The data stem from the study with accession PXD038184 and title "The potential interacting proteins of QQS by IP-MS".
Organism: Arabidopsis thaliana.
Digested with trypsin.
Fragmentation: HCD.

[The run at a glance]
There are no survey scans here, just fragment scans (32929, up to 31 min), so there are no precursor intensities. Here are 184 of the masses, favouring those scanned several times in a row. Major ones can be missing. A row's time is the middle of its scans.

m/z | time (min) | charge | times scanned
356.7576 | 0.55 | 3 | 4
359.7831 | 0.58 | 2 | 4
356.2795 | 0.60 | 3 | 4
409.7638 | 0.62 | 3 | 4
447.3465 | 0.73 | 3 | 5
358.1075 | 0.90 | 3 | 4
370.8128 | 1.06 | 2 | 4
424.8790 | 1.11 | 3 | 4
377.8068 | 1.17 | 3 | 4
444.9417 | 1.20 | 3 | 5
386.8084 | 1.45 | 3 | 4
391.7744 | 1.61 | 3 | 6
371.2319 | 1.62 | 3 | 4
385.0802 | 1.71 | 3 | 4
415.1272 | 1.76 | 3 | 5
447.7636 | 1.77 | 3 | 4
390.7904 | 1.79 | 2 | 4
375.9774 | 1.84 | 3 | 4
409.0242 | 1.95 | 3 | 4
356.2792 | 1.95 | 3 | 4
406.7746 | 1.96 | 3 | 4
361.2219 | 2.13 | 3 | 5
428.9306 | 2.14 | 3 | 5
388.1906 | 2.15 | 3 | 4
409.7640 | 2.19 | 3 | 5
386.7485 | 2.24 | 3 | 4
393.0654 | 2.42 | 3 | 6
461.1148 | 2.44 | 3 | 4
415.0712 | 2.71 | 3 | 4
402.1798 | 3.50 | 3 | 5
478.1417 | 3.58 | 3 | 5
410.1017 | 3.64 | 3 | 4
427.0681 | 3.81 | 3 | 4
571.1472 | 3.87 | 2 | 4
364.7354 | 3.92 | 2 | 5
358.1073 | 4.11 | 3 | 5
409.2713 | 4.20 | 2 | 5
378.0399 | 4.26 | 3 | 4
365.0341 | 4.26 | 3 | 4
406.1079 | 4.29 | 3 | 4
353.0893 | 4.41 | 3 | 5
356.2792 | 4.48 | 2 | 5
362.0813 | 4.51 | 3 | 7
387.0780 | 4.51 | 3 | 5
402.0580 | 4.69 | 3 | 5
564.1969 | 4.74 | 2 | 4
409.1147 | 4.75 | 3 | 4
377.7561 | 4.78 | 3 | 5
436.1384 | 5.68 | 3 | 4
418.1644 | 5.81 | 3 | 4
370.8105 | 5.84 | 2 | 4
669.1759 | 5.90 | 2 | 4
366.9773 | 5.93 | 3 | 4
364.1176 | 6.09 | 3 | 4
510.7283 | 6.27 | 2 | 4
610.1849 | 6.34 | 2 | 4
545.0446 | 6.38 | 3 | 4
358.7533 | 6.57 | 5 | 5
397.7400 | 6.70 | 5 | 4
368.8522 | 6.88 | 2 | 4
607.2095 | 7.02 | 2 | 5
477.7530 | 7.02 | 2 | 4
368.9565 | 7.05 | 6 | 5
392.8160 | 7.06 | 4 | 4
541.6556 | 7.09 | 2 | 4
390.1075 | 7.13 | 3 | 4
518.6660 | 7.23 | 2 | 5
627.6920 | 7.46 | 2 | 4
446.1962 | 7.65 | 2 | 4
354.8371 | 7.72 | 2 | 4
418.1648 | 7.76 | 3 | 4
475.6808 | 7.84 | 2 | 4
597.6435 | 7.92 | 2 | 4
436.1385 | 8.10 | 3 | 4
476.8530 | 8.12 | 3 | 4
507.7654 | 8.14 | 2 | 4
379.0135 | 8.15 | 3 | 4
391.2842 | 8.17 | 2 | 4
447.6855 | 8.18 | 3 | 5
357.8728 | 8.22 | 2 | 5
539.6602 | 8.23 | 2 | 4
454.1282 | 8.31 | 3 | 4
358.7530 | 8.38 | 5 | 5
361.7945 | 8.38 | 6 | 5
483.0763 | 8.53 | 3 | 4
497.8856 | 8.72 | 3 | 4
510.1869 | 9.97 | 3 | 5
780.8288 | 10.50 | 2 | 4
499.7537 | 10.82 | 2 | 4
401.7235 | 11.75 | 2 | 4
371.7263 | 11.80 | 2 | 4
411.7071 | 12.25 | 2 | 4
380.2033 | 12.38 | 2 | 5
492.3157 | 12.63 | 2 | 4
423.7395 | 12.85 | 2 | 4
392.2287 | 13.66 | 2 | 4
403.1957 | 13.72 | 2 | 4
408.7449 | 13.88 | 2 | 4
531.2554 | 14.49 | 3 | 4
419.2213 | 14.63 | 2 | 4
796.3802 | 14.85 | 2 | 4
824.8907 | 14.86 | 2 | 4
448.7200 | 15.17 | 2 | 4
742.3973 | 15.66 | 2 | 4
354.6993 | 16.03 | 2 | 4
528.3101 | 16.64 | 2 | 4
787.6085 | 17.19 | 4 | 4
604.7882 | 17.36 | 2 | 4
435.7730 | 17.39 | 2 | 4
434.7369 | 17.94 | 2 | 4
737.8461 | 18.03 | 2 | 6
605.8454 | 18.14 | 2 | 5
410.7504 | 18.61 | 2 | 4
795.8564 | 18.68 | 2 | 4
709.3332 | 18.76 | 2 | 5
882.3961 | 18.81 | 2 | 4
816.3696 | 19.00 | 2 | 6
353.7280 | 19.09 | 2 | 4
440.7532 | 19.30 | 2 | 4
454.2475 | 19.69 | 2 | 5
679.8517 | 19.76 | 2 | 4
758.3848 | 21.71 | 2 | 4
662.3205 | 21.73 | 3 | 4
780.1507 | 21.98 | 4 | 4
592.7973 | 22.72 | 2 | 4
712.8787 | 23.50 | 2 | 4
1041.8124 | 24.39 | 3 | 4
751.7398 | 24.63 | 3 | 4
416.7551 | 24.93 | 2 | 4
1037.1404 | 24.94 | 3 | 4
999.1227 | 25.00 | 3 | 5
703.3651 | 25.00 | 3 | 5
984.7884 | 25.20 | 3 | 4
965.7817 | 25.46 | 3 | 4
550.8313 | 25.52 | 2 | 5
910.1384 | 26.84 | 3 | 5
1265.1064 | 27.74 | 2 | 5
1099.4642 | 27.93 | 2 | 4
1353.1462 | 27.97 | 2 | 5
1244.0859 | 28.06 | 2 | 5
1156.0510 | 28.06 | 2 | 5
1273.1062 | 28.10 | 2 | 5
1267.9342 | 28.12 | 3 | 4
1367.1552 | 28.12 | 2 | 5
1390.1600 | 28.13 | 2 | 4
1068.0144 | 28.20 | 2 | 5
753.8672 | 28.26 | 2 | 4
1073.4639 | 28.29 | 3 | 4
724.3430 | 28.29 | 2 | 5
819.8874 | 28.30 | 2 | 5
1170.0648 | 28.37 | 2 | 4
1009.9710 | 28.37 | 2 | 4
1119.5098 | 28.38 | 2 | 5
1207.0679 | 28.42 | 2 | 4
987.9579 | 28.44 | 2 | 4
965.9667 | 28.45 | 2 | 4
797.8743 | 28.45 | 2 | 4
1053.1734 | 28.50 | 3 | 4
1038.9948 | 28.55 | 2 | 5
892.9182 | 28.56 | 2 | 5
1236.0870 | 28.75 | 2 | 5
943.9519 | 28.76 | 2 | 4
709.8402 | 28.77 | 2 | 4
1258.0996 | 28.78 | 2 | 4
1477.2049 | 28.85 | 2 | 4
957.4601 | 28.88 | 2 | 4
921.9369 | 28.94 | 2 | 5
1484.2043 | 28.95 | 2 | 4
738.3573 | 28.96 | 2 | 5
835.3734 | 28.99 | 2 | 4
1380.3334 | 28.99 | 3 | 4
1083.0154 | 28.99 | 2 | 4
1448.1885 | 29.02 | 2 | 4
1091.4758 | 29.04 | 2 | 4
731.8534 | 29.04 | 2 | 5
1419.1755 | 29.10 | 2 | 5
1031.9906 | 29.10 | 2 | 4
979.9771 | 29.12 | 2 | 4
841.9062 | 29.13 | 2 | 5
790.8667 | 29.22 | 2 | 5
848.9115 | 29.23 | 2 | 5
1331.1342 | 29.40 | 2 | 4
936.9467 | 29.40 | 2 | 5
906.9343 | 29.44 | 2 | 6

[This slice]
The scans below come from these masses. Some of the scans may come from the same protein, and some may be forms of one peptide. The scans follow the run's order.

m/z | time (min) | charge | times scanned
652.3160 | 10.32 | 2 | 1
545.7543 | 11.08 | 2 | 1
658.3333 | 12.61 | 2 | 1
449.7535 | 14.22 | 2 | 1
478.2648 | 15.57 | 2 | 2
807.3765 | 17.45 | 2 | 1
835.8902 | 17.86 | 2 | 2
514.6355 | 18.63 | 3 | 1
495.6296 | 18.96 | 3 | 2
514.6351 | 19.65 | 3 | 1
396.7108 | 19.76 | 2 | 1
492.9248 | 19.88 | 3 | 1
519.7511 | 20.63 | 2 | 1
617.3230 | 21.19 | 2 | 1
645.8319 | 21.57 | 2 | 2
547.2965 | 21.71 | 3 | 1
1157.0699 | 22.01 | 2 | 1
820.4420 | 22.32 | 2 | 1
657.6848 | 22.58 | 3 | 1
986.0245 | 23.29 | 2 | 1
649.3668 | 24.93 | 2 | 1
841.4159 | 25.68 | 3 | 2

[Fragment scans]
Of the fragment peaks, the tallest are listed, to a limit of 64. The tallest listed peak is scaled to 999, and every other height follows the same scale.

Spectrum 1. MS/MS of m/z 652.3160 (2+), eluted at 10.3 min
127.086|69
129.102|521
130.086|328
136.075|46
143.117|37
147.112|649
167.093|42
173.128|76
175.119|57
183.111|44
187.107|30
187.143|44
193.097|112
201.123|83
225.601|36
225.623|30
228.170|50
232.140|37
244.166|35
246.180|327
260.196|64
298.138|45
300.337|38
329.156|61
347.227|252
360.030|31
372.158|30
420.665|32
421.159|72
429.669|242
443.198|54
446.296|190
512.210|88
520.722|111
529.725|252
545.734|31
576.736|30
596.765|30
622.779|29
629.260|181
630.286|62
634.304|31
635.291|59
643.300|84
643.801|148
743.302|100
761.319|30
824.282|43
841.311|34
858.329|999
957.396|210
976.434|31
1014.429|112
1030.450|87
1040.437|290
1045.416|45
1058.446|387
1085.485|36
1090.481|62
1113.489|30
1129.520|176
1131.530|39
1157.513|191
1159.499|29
Peak labels:
| m/z | ion |
|---|---|
| 147.112 | y1 |
| 246.180 | y2 |
| 347.227 | y3 |
| 446.296 | y4 |
| 329.156 | b2 |
| 443.198 | b3 |
| 629.260 | b5 |
| 743.302 | b6 |
| 372.158 | b6++ |
| 858.329 | b7 |
| 429.669 | b7++ |
| 957.396 | b8 |
| 1058.446 | b9 |
| 529.725 | b9++ |
| 1157.513 | b10 |
| 129.102 | y1-H2O |
| 130.086 | y1-NH3 |
| 228.170 | y2-H2O |
| 841.311 | b7-NH3 |
| 420.665 | b7-H2O++ |
| 421.159 | b7-NH3++ |
| 1040.437 | b9-H2O |
| 520.722 | b9-H2O++ |
| 1030.450 | a9 |
| 1129.520 | a10 |
| 643.801 | p-NH3++ |
| 173.128 | internal VT-CO |
| 183.111 | internal VT-H2O |
| 201.123 | internal VT |
Suggested sequence: [Carbamidomethyl]-RDNGENDVTVK
Estimated probability: 35%
Other candidates: RD[Carbamidomethyl]NGENDVTVK [35%]; another sequence or form [30%]
The doubt is over which residue is modified.

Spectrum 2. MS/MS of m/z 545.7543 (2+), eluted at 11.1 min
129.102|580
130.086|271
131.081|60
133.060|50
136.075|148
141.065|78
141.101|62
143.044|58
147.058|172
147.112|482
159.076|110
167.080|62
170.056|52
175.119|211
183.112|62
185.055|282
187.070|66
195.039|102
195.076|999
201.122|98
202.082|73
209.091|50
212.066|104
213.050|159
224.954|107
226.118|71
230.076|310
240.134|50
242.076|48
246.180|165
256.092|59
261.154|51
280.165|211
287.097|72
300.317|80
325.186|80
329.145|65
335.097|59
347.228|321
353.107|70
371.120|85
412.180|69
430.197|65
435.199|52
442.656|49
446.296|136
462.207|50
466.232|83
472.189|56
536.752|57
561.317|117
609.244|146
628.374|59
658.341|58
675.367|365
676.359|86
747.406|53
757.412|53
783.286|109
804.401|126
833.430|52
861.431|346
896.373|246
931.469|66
Peak labels:
| m/z | ion |
|---|---|
| 147.112 | y1 |
| 246.180 | y2 |
| 347.228 | y3 |
| 446.296 | y4 |
| 561.317 | y5 |
| 675.367 | y6 |
| 804.401 | y7 |
| 861.431 | y8 |
| 230.076 | b2 |
| 287.097 | b3 |
| 129.102 | y1-H2O |
| 130.086 | y1-NH3 |
| 658.341 | y6-NH3 |
| 212.066 | b2-H2O |
| 213.050 | b2-NH3 |
| 202.082 | a2 |
| 536.752 | p-H2O++ |
| 329.145 | internal NDV |
Suggested sequence: DNGENDVTVK
Estimated probability: 99%

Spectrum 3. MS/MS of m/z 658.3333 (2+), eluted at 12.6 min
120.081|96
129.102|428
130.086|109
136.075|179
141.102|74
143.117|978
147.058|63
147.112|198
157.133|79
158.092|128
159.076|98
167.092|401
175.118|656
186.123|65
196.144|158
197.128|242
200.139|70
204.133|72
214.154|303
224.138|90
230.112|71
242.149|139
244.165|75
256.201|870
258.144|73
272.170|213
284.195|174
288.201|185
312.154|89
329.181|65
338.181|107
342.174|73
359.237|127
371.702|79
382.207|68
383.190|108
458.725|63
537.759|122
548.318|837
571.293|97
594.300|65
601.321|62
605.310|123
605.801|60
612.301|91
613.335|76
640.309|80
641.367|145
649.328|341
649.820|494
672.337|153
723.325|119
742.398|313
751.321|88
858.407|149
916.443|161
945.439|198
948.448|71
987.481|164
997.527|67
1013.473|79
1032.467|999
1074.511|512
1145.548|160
Peak labels:
| m/z | ion |
|---|---|
| 175.118 | y1 |
| 571.293 | y5 |
| 672.337 | y6 |
| 858.407 | y8 |
| 945.439 | y9 |
| 1032.467 | y10 |
| 1145.548 | y11 |
| 284.195 | b2 |
| 158.092 | y1-NH3 |
| 143.117 | a1 |
| 256.201 | a2 |
| 649.328 | p-H2O++ |
| 649.820 | p-NH3++ |
| 159.076 | internal TG |
Suggested sequence: [Carbamidomethyl]-LLSSGETGPQNR
Estimated probability: 85%
Other candidates: another sequence or form [15%]

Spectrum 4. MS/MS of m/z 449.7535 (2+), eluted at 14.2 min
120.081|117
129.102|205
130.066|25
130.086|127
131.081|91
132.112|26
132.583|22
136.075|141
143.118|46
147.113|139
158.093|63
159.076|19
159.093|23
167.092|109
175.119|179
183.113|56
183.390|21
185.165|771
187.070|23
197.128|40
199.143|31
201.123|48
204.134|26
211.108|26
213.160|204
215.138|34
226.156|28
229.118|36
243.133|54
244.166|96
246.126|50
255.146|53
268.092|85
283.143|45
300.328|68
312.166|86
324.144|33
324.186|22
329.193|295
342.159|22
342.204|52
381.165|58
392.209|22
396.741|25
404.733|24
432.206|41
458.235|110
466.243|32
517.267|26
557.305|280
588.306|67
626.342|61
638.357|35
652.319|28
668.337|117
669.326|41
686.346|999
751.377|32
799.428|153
Peak labels:
| m/z | ion |
|---|---|
| 175.119 | y1 |
| 329.193 | y3 |
| 458.235 | y4 |
| 557.305 | y5 |
| 686.346 | y6 |
| 799.428 | y7 |
| 213.160 | b2 |
| 342.204 | b3 |
| 158.093 | y1-NH3 |
| 255.146 | y2-NH3 |
| 312.166 | y3-NH3 |
| 668.337 | y6-H2O |
| 669.326 | y6-NH3 |
| 185.165 | a2 |
| 159.076 | internal EG-CO |
| 187.070 | internal EG |
| 201.123 | internal EV-CO |
| 211.108 | internal EV-H2O |
| 215.138 | internal IE-CO |
| 229.118 | internal EV |
| 243.133 | internal IE |
Suggested sequence: VIEVEGPR
Estimated probability: 99%

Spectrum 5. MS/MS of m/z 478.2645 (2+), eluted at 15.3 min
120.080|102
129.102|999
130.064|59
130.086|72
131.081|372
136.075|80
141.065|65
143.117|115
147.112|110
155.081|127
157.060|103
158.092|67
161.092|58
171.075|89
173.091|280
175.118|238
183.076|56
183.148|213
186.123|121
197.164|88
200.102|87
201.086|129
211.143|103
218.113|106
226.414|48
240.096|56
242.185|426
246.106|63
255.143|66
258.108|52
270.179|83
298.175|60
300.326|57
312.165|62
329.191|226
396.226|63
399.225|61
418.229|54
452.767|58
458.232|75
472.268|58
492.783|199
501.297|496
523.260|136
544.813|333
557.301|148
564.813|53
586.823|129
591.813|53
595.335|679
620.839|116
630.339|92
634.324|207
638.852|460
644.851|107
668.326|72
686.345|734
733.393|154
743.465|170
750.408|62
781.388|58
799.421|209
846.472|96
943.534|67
Relative to scan 4, this peptide measures about 57.02 Da heavier. Shared peaks include that scan's y1, y3, y4, y5, y6 and y7. Moved by the same mass: scan 4's b2 to 270.179, b3 to 399.225.
Peak labels:
| m/z | ion |
|---|---|
| 175.118 | y1 |
| 329.191 | y3 |
| 458.232 | y4 |
| 557.301 | y5 |
| 686.345 | y6 |
| 799.421 | y7 |
| 270.179 | b2 |
| 399.225 | b3 |
| 158.092 | y1-NH3 |
| 255.143 | y2-NH3 |
| 312.165 | y3-NH3 |
| 668.326 | y6-H2O |
| 129.102 | a1 |
| 242.185 | a2 |
Suggested sequence: [Carbamidomethyl]-VIEVEGPR
Estimated probability: 85%
Other candidates: another sequence or form [15%]

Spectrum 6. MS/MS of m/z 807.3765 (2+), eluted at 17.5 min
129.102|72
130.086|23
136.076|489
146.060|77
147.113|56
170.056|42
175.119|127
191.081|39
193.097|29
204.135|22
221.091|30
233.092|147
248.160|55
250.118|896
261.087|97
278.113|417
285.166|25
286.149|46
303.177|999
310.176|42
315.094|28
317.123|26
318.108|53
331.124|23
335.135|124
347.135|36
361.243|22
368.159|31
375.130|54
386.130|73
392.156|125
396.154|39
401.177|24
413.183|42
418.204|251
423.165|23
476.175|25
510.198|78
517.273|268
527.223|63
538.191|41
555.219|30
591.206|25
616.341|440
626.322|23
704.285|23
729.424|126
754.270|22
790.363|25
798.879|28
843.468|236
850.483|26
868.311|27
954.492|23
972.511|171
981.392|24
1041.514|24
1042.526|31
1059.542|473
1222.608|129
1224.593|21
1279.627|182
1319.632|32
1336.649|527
Peak labels:
| m/z | ion |
|---|---|
| 175.119 | y1 |
| 303.177 | y2 |
| 418.204 | y3 |
| 517.273 | y4 |
| 616.341 | y5 |
| 729.424 | y6 |
| 843.468 | y7 |
| 972.511 | y8 |
| 1059.542 | y9 |
| 1222.608 | y10 |
| 1279.627 | y11 |
| 1336.649 | y12 |
| 278.113 | b2 |
| 335.135 | b3 |
| 392.156 | b4 |
| 555.219 | b5 |
| 285.166 | y2-H2O |
| 286.149 | y2-NH3 |
| 401.177 | y3-NH3 |
| 954.492 | y8-H2O |
| 1319.632 | y12-NH3 |
| 261.087 | b2-NH3 |
| 317.123 | b3-H2O |
| 318.108 | b3-NH3 |
| 375.130 | b4-NH3 |
| 538.191 | b5-NH3 |
| 754.270 | b7-NH3 |
| 868.311 | b8-NH3 |
| 981.392 | b9-NH3 |
| 250.118 | a2 |
| 527.223 | a5 |
| 193.097 | internal YG-CO |
| 221.091 | internal YG |
| 331.124 | internal SEN |
| 136.076 | immonium Y |
Suggested sequence: NYGGYSENIVVDQR
Estimated probability: 90%

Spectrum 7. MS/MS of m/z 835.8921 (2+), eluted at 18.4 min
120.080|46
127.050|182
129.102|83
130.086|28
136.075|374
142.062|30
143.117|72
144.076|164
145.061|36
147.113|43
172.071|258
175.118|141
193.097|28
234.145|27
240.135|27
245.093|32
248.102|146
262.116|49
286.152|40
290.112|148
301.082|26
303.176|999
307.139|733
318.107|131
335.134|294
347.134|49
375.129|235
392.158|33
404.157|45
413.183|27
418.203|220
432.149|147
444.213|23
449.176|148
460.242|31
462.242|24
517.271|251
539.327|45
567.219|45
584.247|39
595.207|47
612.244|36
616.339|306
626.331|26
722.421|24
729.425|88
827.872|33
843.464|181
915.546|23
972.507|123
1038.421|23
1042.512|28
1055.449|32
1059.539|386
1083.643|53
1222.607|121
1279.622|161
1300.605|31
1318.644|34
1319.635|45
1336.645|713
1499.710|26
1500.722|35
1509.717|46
Peak labels:
| m/z | ion |
|---|---|
| 175.118 | y1 |
| 303.176 | y2 |
| 418.203 | y3 |
| 517.271 | y4 |
| 616.339 | y5 |
| 729.425 | y6 |
| 843.464 | y7 |
| 972.507 | y8 |
| 1059.539 | y9 |
| 1222.607 | y10 |
| 1279.622 | y11 |
| 1336.645 | y12 |
| 1499.710 | y13 |
| 172.071 | b1 |
| 335.134 | b2 |
| 392.158 | b3 |
| 449.176 | b4 |
| 612.244 | b5 |
| 1055.449 | b9 |
| 286.152 | y2-NH3 |
| 1042.512 | y9-NH3 |
| 1318.644 | y12-H2O |
| 318.107 | b2-NH3 |
| 375.129 | b3-NH3 |
| 432.149 | b4-NH3 |
| 595.207 | b5-NH3 |
| 1038.421 | b9-NH3 |
| 144.076 | a1 |
| 307.139 | a2 |
| 584.247 | a5 |
| 136.075 | immonium Y |
| 1500.722 | y13 isotope |
Suggested sequence: [Carbamidomethyl]-NYGGYSENIVVDQR
Estimated probability: 30%
Other candidates: another sequence or form [70%]

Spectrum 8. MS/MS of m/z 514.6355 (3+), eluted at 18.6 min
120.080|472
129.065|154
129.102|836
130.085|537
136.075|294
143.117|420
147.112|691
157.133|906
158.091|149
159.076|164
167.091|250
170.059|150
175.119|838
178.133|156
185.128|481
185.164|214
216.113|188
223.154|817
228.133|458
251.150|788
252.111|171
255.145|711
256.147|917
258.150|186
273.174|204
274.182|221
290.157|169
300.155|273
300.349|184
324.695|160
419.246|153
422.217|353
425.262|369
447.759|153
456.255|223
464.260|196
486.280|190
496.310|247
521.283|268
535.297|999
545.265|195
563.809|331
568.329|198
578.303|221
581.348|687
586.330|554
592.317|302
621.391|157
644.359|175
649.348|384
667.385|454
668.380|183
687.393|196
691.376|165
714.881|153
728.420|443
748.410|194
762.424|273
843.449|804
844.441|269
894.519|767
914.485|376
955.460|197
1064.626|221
Peak labels:
| m/z | ion |
|---|---|
| 147.112 | y1 |
| 667.385 | y6 |
| 419.246 | y8++ |
| 894.519 | y9 |
| 447.759 | y9++ |
| 1064.626 | y11 |
| 568.329 | y12++ |
| 251.150 | b2 |
| 535.297 | b6 |
| 324.695 | b7++ |
| 762.424 | b9 |
| 563.809 | b12++ |
| 129.102 | y1-H2O |
| 130.085 | y1-NH3 |
| 290.157 | b3-H2O |
| 687.393 | b8-H2O |
| 223.154 | a2 |
| 228.133 | internal GVA |
| 464.260 | internal LGH[Carbamidomethyl]V |
Suggested sequence: HLGVAGLGGLGH[Carbamidomethyl]VAVK
Estimated probability: 70%
Other candidates: another sequence or form [30%]

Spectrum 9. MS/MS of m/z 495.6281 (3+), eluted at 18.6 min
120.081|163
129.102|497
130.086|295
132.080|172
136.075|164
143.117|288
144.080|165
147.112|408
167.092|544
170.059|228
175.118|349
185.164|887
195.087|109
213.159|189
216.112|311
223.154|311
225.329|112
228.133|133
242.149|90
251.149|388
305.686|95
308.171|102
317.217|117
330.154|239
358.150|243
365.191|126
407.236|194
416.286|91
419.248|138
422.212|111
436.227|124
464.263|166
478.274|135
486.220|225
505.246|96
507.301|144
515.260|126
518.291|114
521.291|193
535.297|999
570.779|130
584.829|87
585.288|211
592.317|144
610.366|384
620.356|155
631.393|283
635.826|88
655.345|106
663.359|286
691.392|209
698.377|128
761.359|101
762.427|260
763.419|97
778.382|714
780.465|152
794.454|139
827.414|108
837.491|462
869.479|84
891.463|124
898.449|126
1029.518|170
Peak labels:
| m/z | ion |
|---|---|
| 147.112 | y1 |
| 317.217 | y3 |
| 416.286 | y4 |
| 610.366 | y6 |
| 305.686 | y6++ |
| 780.465 | y8 |
| 837.491 | y9 |
| 419.248 | y9++ |
| 251.149 | b2 |
| 308.171 | b3 |
| 407.236 | b4 |
| 478.274 | b5 |
| 535.297 | b6 |
| 762.427 | b9 |
| 584.829 | b13++ |
| 620.356 | b14++ |
| 129.102 | y1-H2O |
| 130.086 | y1-NH3 |
| 223.154 | a2 |
| 507.301 | a6 |
| 228.133 | internal GVA |
| 242.149 | internal AGL |
| 365.191 | internal GLGH |
Suggested sequence: HLGVAGLGGLGHVAVK
Estimated probability: 99%

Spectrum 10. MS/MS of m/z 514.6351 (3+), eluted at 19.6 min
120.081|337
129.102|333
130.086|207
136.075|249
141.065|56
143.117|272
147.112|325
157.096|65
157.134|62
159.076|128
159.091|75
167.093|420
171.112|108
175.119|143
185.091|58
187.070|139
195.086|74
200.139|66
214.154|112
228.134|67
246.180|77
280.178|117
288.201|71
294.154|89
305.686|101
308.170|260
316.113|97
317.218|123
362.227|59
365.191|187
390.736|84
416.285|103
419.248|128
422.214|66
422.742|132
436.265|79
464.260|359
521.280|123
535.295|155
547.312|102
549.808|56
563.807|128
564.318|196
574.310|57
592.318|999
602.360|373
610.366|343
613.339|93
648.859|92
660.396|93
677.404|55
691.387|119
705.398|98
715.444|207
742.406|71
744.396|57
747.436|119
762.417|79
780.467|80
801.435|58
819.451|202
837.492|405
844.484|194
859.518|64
Against scan 9, this peptide measures about 57.02 Da heavier. The peaks in common include scan 9's y1, y3, y4, y6, y6++, y8, y9 and y9++. Shifted by that mass: scan 9's b2 to 308.170, b3 to 365.191, b4 to 464.260, b5 to 535.295, b6 to 592.318.
Peak labels:
| m/z | ion |
|---|---|
| 147.112 | y1 |
| 246.180 | y2 |
| 317.218 | y3 |
| 416.285 | y4 |
| 610.366 | y6 |
| 305.686 | y6++ |
| 362.227 | y7++ |
| 780.467 | y8 |
| 390.736 | y8++ |
| 837.492 | y9 |
| 419.248 | y9++ |
| 308.170 | b2 |
| 365.191 | b3 |
| 464.260 | b4 |
| 535.295 | b5 |
| 592.318 | b6 |
| 705.398 | b7 |
| 762.417 | b8 |
| 819.451 | b9 |
| 563.807 | b12++ |
| 613.339 | b13++ |
| 648.859 | b14++ |
| 129.102 | y1-H2O |
| 130.086 | y1-NH3 |
| 574.310 | b6-H2O |
| 801.435 | b9-H2O |
| 167.093 | a1 |
| 280.178 | a2 |
| 436.265 | a4 |
| 677.404 | a7 |
| 143.117 | internal LG-CO |
| 157.096 | internal GV |
| 171.112 | internal LG |
| 195.086 | internal GH |
| 228.134 | internal GVA |
| 294.154 | internal GHV |
Suggested sequence: H[Carbamidomethyl]LGVAGLGGLGHVAVK
Estimated probability: 55%
Other candidates: [Carbamidomethyl]-HLGVAGLGGLGHVAVK [35%]
The doubt is over which residue is modified.

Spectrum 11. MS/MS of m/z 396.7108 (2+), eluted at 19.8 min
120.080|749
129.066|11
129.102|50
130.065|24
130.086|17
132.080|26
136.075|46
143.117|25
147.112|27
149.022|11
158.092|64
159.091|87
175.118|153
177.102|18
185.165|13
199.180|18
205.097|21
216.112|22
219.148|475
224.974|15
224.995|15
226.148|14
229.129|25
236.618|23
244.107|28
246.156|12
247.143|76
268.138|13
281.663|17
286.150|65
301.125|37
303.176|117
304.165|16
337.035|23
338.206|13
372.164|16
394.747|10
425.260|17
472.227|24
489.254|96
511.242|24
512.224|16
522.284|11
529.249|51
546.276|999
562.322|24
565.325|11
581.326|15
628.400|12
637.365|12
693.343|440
Peak labels:
| m/z | ion |
|---|---|
| 175.118 | y1 |
| 246.156 | y2 |
| 303.176 | y3 |
| 489.254 | y4 |
| 546.276 | y5 |
| 693.343 | y6 |
| 247.143 | b2 |
| 304.165 | b3 |
| 158.092 | y1-NH3 |
| 229.129 | y2-NH3 |
| 236.618 | y4-NH3++ |
| 286.150 | b3-H2O |
| 472.227 | b4-H2O |
| 529.249 | b5-H2O |
| 219.148 | a2 |
| 129.066 | internal GA |
| 177.102 | internal FG-CO |
| 205.097 | internal FG |
| 216.112 | internal GW-CO |
| 244.107 | internal GW |
| 372.164 | internal GWGA |
| 120.080 | immonium F |
| 159.091 | immonium W |
Suggested sequence: VFGWGAR
Estimated probability: 99%

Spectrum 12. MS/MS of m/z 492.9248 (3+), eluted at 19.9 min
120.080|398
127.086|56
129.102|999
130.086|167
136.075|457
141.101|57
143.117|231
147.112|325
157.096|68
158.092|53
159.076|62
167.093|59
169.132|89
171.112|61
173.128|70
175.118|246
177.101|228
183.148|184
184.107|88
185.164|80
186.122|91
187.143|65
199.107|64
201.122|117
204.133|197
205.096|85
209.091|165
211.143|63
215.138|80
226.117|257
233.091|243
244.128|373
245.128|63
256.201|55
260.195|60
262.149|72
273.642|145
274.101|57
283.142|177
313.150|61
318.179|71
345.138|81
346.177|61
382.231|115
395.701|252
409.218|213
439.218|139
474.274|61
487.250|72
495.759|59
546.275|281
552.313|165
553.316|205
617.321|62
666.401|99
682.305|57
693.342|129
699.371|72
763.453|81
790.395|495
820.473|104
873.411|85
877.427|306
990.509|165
Peak labels:
| m/z | ion |
|---|---|
| 175.118 | y1 |
| 262.149 | y2 |
| 409.218 | y3 |
| 546.275 | y4 |
| 273.642 | y4++ |
| 693.342 | y5 |
| 790.395 | y6 |
| 395.701 | y6++ |
| 877.427 | y7 |
| 439.218 | y7++ |
| 990.509 | y8 |
| 495.759 | y8++ |
| 617.321 | y11++ |
| 244.128 | b2 |
| 487.250 | b5 |
| 158.092 | y1-NH3 |
| 226.117 | b2-H2O |
| 313.150 | b3-H2O |
| 120.080 | immonium F |
Suggested sequence: DKSGVLSPFHFSR
Estimated probability: 99%

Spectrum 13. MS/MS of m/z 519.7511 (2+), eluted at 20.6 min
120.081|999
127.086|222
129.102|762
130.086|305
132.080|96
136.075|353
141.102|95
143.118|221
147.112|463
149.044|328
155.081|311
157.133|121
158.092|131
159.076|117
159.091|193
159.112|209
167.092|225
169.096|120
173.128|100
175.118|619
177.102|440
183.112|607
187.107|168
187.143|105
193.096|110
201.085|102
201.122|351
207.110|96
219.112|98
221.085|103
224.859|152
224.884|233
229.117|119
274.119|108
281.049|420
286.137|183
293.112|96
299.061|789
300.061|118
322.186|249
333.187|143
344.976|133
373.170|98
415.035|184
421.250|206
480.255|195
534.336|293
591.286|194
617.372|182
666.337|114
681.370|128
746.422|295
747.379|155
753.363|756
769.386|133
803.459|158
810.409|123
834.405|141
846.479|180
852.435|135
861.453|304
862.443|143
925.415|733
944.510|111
Peak labels:
| m/z | ion |
|---|---|
| 175.118 | y1 |
| 333.187 | y3 |
| 480.255 | y4 |
| 666.337 | y5 |
| 753.363 | y6 |
| 925.415 | y7 |
| 286.137 | b2 |
| 373.170 | b3 |
| 158.092 | y1-NH3 |
| 120.081 | immonium F |
| 159.091 | immonium W |
Suggested sequence: ID[Carbamidomethyl]SWFGTR
Estimated probability: 90%

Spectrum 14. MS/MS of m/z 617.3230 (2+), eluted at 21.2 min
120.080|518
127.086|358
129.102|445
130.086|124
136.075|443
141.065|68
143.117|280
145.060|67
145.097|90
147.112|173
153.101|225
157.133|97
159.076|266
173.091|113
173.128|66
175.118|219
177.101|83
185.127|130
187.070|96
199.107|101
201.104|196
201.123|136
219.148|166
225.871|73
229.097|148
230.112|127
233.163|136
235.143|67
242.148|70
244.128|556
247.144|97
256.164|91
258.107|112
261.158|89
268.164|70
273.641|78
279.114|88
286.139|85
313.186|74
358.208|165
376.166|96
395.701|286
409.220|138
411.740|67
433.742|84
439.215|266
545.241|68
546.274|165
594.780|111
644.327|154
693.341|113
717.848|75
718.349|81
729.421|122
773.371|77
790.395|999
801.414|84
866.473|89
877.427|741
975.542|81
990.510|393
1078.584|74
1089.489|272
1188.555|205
Relative to scan 12, this peptide measures about 243.12 Da lighter. Recurring here: scan 12's y3, y4, y5, y6, y6++, y7, y7++ and y8. Shifted by that mass: scan 12's b5 to 244.128 (b3 here).
Peak labels:
| m/z | ion |
|---|---|
| 175.118 | y1 |
| 409.220 | y3 |
| 546.274 | y4 |
| 693.341 | y5 |
| 790.395 | y6 |
| 395.701 | y6++ |
| 877.427 | y7 |
| 439.215 | y7++ |
| 990.510 | y8 |
| 145.060 | b2 |
| 244.128 | b3 |
| 773.371 | y6-NH3 |
| 120.080 | immonium F |
Suggested sequence: SGVLSPFHFSR
Estimated probability: 99%

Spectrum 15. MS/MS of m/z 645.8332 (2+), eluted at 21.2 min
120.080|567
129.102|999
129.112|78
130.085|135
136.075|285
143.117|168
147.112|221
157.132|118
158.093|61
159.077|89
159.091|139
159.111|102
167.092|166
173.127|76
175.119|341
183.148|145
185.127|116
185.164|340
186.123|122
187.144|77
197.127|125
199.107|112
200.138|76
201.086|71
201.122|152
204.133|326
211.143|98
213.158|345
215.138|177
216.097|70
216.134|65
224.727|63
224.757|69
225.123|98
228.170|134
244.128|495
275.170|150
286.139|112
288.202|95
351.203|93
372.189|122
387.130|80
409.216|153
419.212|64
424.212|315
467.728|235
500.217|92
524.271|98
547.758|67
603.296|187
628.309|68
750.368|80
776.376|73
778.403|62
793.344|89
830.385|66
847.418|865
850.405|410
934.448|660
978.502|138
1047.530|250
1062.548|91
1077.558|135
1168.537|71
Relative to scan 14, the neutral mass is about 57.02 Da heavier. Recurring here: scan 14's b3, y1 and y3. Shifted by that mass, divided by the ion's charge: scan 14's y4 to 603.296, y5 to 750.368, y6 to 847.418, y6++ to 424.212, y7 to 934.448.
Peak labels:
| m/z | ion |
|---|---|
| 175.119 | y1 |
| 409.216 | y3 |
| 603.296 | y4 |
| 750.368 | y5 |
| 847.418 | y6 |
| 424.212 | y6++ |
| 934.448 | y7 |
| 467.728 | y7++ |
| 1047.530 | y8 |
| 524.271 | y8++ |
| 244.128 | b3 |
| 158.093 | y1-NH3 |
| 830.385 | y6-NH3 |
| 216.134 | a3 |
| 120.080 | immonium F |
| 129.112 | immonium R |
Suggested sequence: SGVLSPFH[Carbamidomethyl]FSR
Estimated probability: 90%

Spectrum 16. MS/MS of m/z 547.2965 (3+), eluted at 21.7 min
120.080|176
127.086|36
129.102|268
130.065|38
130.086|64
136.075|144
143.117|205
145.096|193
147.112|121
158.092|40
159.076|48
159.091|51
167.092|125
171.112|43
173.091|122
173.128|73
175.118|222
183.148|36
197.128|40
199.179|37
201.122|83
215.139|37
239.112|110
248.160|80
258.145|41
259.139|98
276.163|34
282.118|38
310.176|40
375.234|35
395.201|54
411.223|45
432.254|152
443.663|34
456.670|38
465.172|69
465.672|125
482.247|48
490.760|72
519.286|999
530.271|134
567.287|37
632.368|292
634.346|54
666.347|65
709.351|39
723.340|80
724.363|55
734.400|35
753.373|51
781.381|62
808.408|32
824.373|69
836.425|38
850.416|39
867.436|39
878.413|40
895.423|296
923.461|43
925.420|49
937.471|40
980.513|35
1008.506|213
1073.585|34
Peak labels:
| m/z | ion |
|---|---|
| 175.118 | y1 |
| 276.163 | y2 |
| 375.234 | y3 |
| 432.254 | y4 |
| 519.286 | y5 |
| 632.368 | y6 |
| 1073.585 | y10 |
| 734.400 | y13++ |
| 173.091 | b2 |
| 567.287 | b5 |
| 666.347 | b6 |
| 781.381 | b7 |
| 895.423 | b8 |
| 1008.506 | b9 |
| 158.092 | y1-NH3 |
| 259.139 | y2-NH3 |
| 145.096 | a2 |
| 980.513 | a9 |
| 173.128 | internal LS-CO |
| 201.122 | internal LS |
| 258.145 | internal ISG |
| 282.118 | internal SH[Carbamidomethyl] |
| 395.201 | internal LSH[Carbamidomethyl] |
Suggested sequence: TALSH[Carbamidomethyl]VDNLISGVTR
Estimated probability: 75%
Other candidates: another sequence or form [25%]

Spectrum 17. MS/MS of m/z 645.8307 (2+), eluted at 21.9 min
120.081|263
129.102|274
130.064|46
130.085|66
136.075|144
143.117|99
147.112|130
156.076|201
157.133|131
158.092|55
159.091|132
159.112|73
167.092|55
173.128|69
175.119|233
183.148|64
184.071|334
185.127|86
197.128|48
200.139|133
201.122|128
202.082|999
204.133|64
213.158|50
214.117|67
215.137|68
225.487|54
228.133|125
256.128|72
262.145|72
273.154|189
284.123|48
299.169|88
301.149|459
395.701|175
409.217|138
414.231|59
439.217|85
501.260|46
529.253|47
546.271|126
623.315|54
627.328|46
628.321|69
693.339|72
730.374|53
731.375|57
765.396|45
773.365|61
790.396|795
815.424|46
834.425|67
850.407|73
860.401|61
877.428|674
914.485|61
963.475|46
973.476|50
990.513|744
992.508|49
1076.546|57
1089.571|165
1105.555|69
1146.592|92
Against scan 14, the neutral mass is about 57.02 Da heavier. Shared peaks include that scan's y3, y4, y5, y6, y6++, y7, y7++ and y8. Shifted by that mass: that scan's b2 to 202.082, b3 to 301.149.
Peak labels:
| m/z | ion |
|---|---|
| 175.119 | y1 |
| 262.145 | y2 |
| 409.217 | y3 |
| 546.271 | y4 |
| 693.339 | y5 |
| 790.396 | y6 |
| 395.701 | y6++ |
| 877.428 | y7 |
| 439.217 | y7++ |
| 990.513 | y8 |
| 1089.571 | y9 |
| 1146.592 | y10 |
| 202.082 | b2 |
| 301.149 | b3 |
| 414.231 | b4 |
| 501.260 | b5 |
| 158.092 | y1-NH3 |
| 529.253 | y4-NH3 |
| 773.365 | y6-NH3 |
| 860.401 | y7-NH3 |
| 973.476 | y8-NH3 |
| 184.071 | b2-H2O |
| 273.154 | a3 |
| 173.128 | internal LS-CO |
| 201.122 | internal LS |
| 213.158 | internal VL |
| 120.081 | immonium F |
Suggested sequence: [Carbamidomethyl]-SGVLSPFHFSR
Estimated probability: 90%

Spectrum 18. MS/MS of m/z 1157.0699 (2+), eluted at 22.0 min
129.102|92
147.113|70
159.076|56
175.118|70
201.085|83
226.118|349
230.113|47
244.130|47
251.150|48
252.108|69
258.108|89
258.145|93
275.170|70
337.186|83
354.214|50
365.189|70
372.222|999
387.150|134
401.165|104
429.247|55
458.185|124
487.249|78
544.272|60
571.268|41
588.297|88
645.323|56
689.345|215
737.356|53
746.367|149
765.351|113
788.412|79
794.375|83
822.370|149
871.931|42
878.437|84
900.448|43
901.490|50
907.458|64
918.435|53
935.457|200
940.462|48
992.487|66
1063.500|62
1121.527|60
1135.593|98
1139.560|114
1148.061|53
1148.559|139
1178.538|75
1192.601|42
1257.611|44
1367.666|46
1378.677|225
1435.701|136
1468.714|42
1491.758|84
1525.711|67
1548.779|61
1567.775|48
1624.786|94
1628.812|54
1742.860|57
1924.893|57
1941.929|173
Peak labels:
| m/z | ion |
|---|---|
| 147.113 | y1 |
| 275.170 | y2 |
| 372.222 | y3 |
| 487.249 | y4 |
| 588.297 | y5 |
| 689.345 | y6 |
| 788.412 | y7 |
| 901.490 | y8 |
| 1135.593 | y10 |
| 1378.677 | y13 |
| 1491.758 | y14 |
| 1628.812 | y15 |
| 1742.860 | y16 |
| 871.931 | y16++ |
| 258.108 | b2 |
| 387.150 | b3 |
| 458.185 | b4 |
| 571.268 | b5 |
| 822.370 | b7 |
| 935.457 | b8 |
| 992.487 | b9 |
| 1063.500 | b10 |
| 1178.538 | b11 |
| 1525.711 | b14 |
| 1624.786 | b15 |
| 1941.929 | b18 |
| 129.102 | y1-H2O |
| 258.145 | y2-NH3 |
| 354.214 | y3-H2O |
| 918.435 | b8-NH3 |
| 1924.893 | b18-NH3 |
| 230.113 | a2 |
| 794.375 | a7 |
| 907.458 | a8 |
| 1148.061 | p-H2O++ |
| 1148.559 | p-NH3++ |
| 201.085 | internal EA |
| 226.118 | internal PQ |
| 251.150 | internal HL |
| 252.108 | internal NH |
| 365.189 | internal INH |
Suggested sequence: [Carbamidomethyl]-AEEAINHLGADSFLVTTDPQK
Estimated probability: 35%
Other candidates: AE[Carbamidomethyl]EAINHLGADSFLVTTDPQK [20%]; AEE[Carbamidomethyl]AINHLGADSFLVTTDPQK [20%]; another sequence or form [25%]
The doubt is over which residue is modified.

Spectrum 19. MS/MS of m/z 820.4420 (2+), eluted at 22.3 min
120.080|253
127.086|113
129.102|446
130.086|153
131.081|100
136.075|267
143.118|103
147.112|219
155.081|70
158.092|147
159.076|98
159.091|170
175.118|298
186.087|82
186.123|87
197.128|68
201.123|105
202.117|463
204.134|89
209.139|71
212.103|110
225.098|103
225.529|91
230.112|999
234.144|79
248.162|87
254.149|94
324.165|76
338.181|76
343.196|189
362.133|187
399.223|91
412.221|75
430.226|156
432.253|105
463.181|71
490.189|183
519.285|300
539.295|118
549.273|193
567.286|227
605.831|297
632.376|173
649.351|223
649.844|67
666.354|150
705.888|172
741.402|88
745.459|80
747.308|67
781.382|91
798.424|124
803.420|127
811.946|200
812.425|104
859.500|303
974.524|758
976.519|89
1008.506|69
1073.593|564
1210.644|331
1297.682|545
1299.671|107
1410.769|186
Peak labels:
| m/z | ion |
|---|---|
| 175.118 | y1 |
| 432.253 | y4 |
| 519.285 | y5 |
| 632.376 | y6 |
| 745.459 | y7 |
| 859.500 | y8 |
| 974.524 | y9 |
| 1073.593 | y10 |
| 1210.644 | y11 |
| 605.831 | y11++ |
| 1297.682 | y12 |
| 649.351 | y12++ |
| 1410.769 | y13 |
| 705.888 | y13++ |
| 741.402 | y14++ |
| 159.076 | b1 |
| 230.112 | b2 |
| 343.196 | b3 |
| 430.226 | b4 |
| 567.286 | b5 |
| 666.354 | b6 |
| 781.382 | b7 |
| 1008.506 | b9 |
| 158.092 | y1-NH3 |
| 212.103 | b2-H2O |
| 412.221 | b4-H2O |
| 549.273 | b5-H2O |
| 131.081 | a1 |
| 202.117 | a2 |
| 539.295 | a5 |
| 201.123 | internal LS |
| 225.098 | internal SH |
| 324.165 | internal SHV |
| 338.181 | internal LSH |
Suggested sequence: [Carbamidomethyl]-TALSHVDNLISGVTR
Estimated probability: 85%
Other candidates: another sequence or form [15%]

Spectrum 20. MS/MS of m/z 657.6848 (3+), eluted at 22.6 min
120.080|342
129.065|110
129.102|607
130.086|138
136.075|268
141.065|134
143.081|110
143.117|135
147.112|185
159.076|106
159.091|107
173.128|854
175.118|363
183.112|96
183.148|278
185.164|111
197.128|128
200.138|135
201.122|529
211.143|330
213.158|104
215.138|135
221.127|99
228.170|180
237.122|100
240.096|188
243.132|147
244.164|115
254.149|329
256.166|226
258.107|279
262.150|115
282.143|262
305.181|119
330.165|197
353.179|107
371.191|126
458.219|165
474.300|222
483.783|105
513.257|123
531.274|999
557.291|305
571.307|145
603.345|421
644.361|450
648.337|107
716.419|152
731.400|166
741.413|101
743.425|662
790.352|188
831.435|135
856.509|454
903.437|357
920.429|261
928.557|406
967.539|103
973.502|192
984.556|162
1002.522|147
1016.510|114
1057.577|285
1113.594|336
Peak labels:
| m/z | ion |
|---|---|
| 175.118 | y1 |
| 262.150 | y2 |
| 474.300 | y4 |
| 603.345 | y5 |
| 716.419 | y6 |
| 1002.522 | y9 |
| 228.170 | b2 |
| 741.413 | b6 |
| 211.143 | b2-NH3 |
Suggested sequence: VKD[Carbamidomethyl]EIVLDGNDIELVSR
Estimated probability: 20%
Other candidates: VKDE[Carbamidomethyl]IVLDGNDIELVSR [15%]; another sequence or form [65%]
The doubt is over which residue is modified.

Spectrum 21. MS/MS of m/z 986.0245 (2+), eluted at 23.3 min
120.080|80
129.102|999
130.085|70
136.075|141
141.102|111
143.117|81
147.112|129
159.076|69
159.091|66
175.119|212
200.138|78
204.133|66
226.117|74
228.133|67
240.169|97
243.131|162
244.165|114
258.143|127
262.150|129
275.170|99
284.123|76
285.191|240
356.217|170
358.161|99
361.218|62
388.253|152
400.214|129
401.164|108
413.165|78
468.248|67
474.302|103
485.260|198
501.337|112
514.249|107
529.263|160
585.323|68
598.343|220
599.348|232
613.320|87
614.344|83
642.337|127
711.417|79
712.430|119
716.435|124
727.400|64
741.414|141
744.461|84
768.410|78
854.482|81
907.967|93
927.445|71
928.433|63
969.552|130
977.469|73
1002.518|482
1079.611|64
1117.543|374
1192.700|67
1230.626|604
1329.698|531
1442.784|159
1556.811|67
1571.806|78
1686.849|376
Peak labels:
| m/z | ion |
|---|---|
| 175.119 | y1 |
| 262.150 | y2 |
| 361.218 | y3 |
| 474.302 | y4 |
| 716.435 | y6 |
| 1002.518 | y9 |
| 1117.543 | y10 |
| 1230.626 | y11 |
| 1329.698 | y12 |
| 1442.784 | y13 |
| 1571.806 | y14 |
| 1686.849 | y15 |
| 907.967 | y16++ |
| 285.191 | b2 |
| 400.214 | b3 |
| 529.263 | b4 |
| 642.337 | b5 |
| 741.414 | b6 |
| 854.482 | b7 |
| 485.260 | b8++ |
| 129.102 | a1 |
| 614.344 | a5 |
| 243.131 | internal EI |
| 356.217 | internal IEL |
| 358.161 | internal DEI |
Suggested sequence: [Carbamidomethyl]-VKDEIVLDGNDIELVSR
Estimated probability: 90%

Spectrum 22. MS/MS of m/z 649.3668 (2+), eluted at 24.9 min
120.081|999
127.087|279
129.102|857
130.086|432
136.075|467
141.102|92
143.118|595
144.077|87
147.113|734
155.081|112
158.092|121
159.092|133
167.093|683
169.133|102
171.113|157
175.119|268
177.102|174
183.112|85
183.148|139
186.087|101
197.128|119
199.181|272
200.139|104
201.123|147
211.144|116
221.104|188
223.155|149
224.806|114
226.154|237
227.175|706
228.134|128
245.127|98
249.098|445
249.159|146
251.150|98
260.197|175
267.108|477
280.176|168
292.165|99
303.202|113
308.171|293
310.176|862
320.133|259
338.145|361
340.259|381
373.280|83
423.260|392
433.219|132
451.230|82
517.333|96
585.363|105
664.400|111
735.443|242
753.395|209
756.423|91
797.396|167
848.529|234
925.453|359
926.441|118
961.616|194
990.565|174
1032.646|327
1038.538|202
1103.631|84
Peak labels:
| m/z | ion |
|---|---|
| 147.113 | y1 |
| 260.197 | y2 |
| 373.280 | y3 |
| 990.565 | y8 |
| 1103.631 | y9 |
| 308.171 | b2 |
| 797.396 | b6 |
| 925.453 | b7 |
| 1038.538 | b8 |
| 129.102 | y1-H2O |
| 130.086 | y1-NH3 |
| 167.093 | a1 |
| 280.176 | a2 |
| 120.081 | immonium F |
Suggested sequence: H[Carbamidomethyl]LNLDFQLIK
Estimated probability: 75%
Other candidates: [Carbamidomethyl]-HLNLDFQLIK [15%]
The doubt is over which residue is modified.

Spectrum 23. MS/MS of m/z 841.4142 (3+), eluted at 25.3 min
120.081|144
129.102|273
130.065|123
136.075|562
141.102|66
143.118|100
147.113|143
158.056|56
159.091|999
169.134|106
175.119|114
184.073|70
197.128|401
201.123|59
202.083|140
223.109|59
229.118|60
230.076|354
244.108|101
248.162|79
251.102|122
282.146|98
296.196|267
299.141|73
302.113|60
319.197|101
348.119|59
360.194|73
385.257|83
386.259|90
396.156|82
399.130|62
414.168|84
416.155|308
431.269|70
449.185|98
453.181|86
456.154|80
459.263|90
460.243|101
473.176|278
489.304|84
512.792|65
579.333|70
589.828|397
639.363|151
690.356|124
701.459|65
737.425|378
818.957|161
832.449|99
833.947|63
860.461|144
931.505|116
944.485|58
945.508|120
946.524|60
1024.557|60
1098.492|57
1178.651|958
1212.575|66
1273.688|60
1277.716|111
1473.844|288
Peak labels:
| m/z | ion |
|---|---|
| 147.113 | y1 |
| 248.162 | y2 |
| 319.197 | y3 |
| 489.304 | y5 |
| 701.459 | y7 |
| 512.792 | y9++ |
| 1178.651 | y11 |
| 589.828 | y11++ |
| 1277.716 | y12 |
| 639.363 | y12++ |
| 1473.844 | y14 |
| 737.425 | y14++ |
| 818.957 | y15++ |
| 230.076 | b2 |
| 416.155 | b3 |
| 473.176 | b4 |
| 129.102 | y1-H2O |
| 399.130 | b3-NH3 |
| 456.154 | b4-NH3 |
| 202.083 | a2 |
| 169.134 | internal PV-CO |
| 197.128 | internal PV |
| 223.109 | internal YS-CO |
| 244.108 | internal WG |
| 251.102 | internal YS |
| 296.196 | internal PVV |
| 302.113 | internal DW |
| 360.194 | internal YPV |
| 396.156 | internal YSY-H2O |
| 414.168 | internal YSY |
| 459.263 | internal YPVV |
| 690.356 | internal PGH[Carbamidomethyl]EIV |
| 136.075 | immonium Y |
| 159.091 | immonium W |
Suggested sequence: NDWGYSYYPVVPGH[Carbamidomethyl]EIVGIATK
Estimated probability: 50%
Other candidates: NDWGYSYYPVVPGHE[Carbamidomethyl]IVGIATK [20%]; another sequence or form [30%]
The doubt is over which residue is modified.

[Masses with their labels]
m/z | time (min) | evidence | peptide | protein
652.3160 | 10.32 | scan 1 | [Carbamidomethyl]-RDNGENDVTVK (only a guess) | CAD9, if the peptide is right
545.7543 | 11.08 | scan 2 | DNGENDVTVK | CAD9
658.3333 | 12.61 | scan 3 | [Carbamidomethyl]-LLSSGETGPQNR | thiohydroximate-O-sulfate sulfate/sulfur-lyase (nitrile-forming) (A0A7G2EIY8)
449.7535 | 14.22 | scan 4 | VIEVEGPR | RPL9B (or a close relative)
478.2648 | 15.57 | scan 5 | [Carbamidomethyl]-VIEVEGPR | RPL9B (or a close relative)
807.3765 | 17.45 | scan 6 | NYGGYSENIVVDQR | CAD9
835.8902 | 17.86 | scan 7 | [Carbamidomethyl]-NYGGYSENIVVDQR (only a guess) | CAD9, if the peptide is right
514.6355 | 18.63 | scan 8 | HLGVAGLGGLGH[Carbamidomethyl]VAVK (uncertain) | CAD9, if the peptide is right
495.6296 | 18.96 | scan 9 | HLGVAGLGGLGHVAVK | CAD9
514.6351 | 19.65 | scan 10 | H[Carbamidomethyl]LGVAGLGGLGHVAVK (site uncertain) | CAD9
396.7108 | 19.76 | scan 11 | VFGWGAR | CAD9
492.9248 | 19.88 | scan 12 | DKSGVLSPFHFSR | CAD9
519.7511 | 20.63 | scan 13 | ID[Carbamidomethyl]SWFGTR | RPL9B
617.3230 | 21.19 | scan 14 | SGVLSPFHFSR | CAD9 (or a close relative)
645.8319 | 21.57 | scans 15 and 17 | SGVLSPFH[Carbamidomethyl]FSR | CAD9 (or a close relative)
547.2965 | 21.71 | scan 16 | TALSH[Carbamidomethyl]VDNLISGVTR (uncertain) | RPL9B, if the peptide is right
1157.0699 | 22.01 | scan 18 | [Carbamidomethyl]-AEEAINHLGADSFLVTTDPQK (only a guess) | CAD9, if the peptide is right
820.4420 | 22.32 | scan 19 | [Carbamidomethyl]-TALSHVDNLISGVTR | RPL9B
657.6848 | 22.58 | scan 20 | VKD[Carbamidomethyl]EIVLDGNDIELVSR (only a guess) | RPL9B, if the peptide is right
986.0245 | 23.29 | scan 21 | [Carbamidomethyl]-VKDEIVLDGNDIELVSR | RPL9B
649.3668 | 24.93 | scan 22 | H[Carbamidomethyl]LNLDFQLIK (site uncertain) | RPL9B (or a close relative)
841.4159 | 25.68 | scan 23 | NDWGYSYYPVVPGH[Carbamidomethyl]EIVGIATK (uncertain) | CAD9, if the peptide is right

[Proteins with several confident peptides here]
- Scans 2, 6, 9, 10, 11, 12, 14, 15 and 17: 6 peptides of Probable cinnamyl alcohol dehydrogenase 9 (CAD9, P42734). These scans cover residues 13-32, 34-43, 134-147 and 186-201 of its 360 residues. 1 of the peptides could also come from a close relative. Scans 1, 7, 8, 18 and 23 may belong here too.
- Scans 4, 5, 13, 19, 21 and 22: 5 peptides of Large ribosomal subunit protein uL6z/uL6y (RPL9B, P49209). These scans cover residues 24-31, 40-49, 60-67, 75-89 and 143-159 of its 194 residues. 2 of the peptides could also come from a close relative. Scans 16 and 20 may belong here too.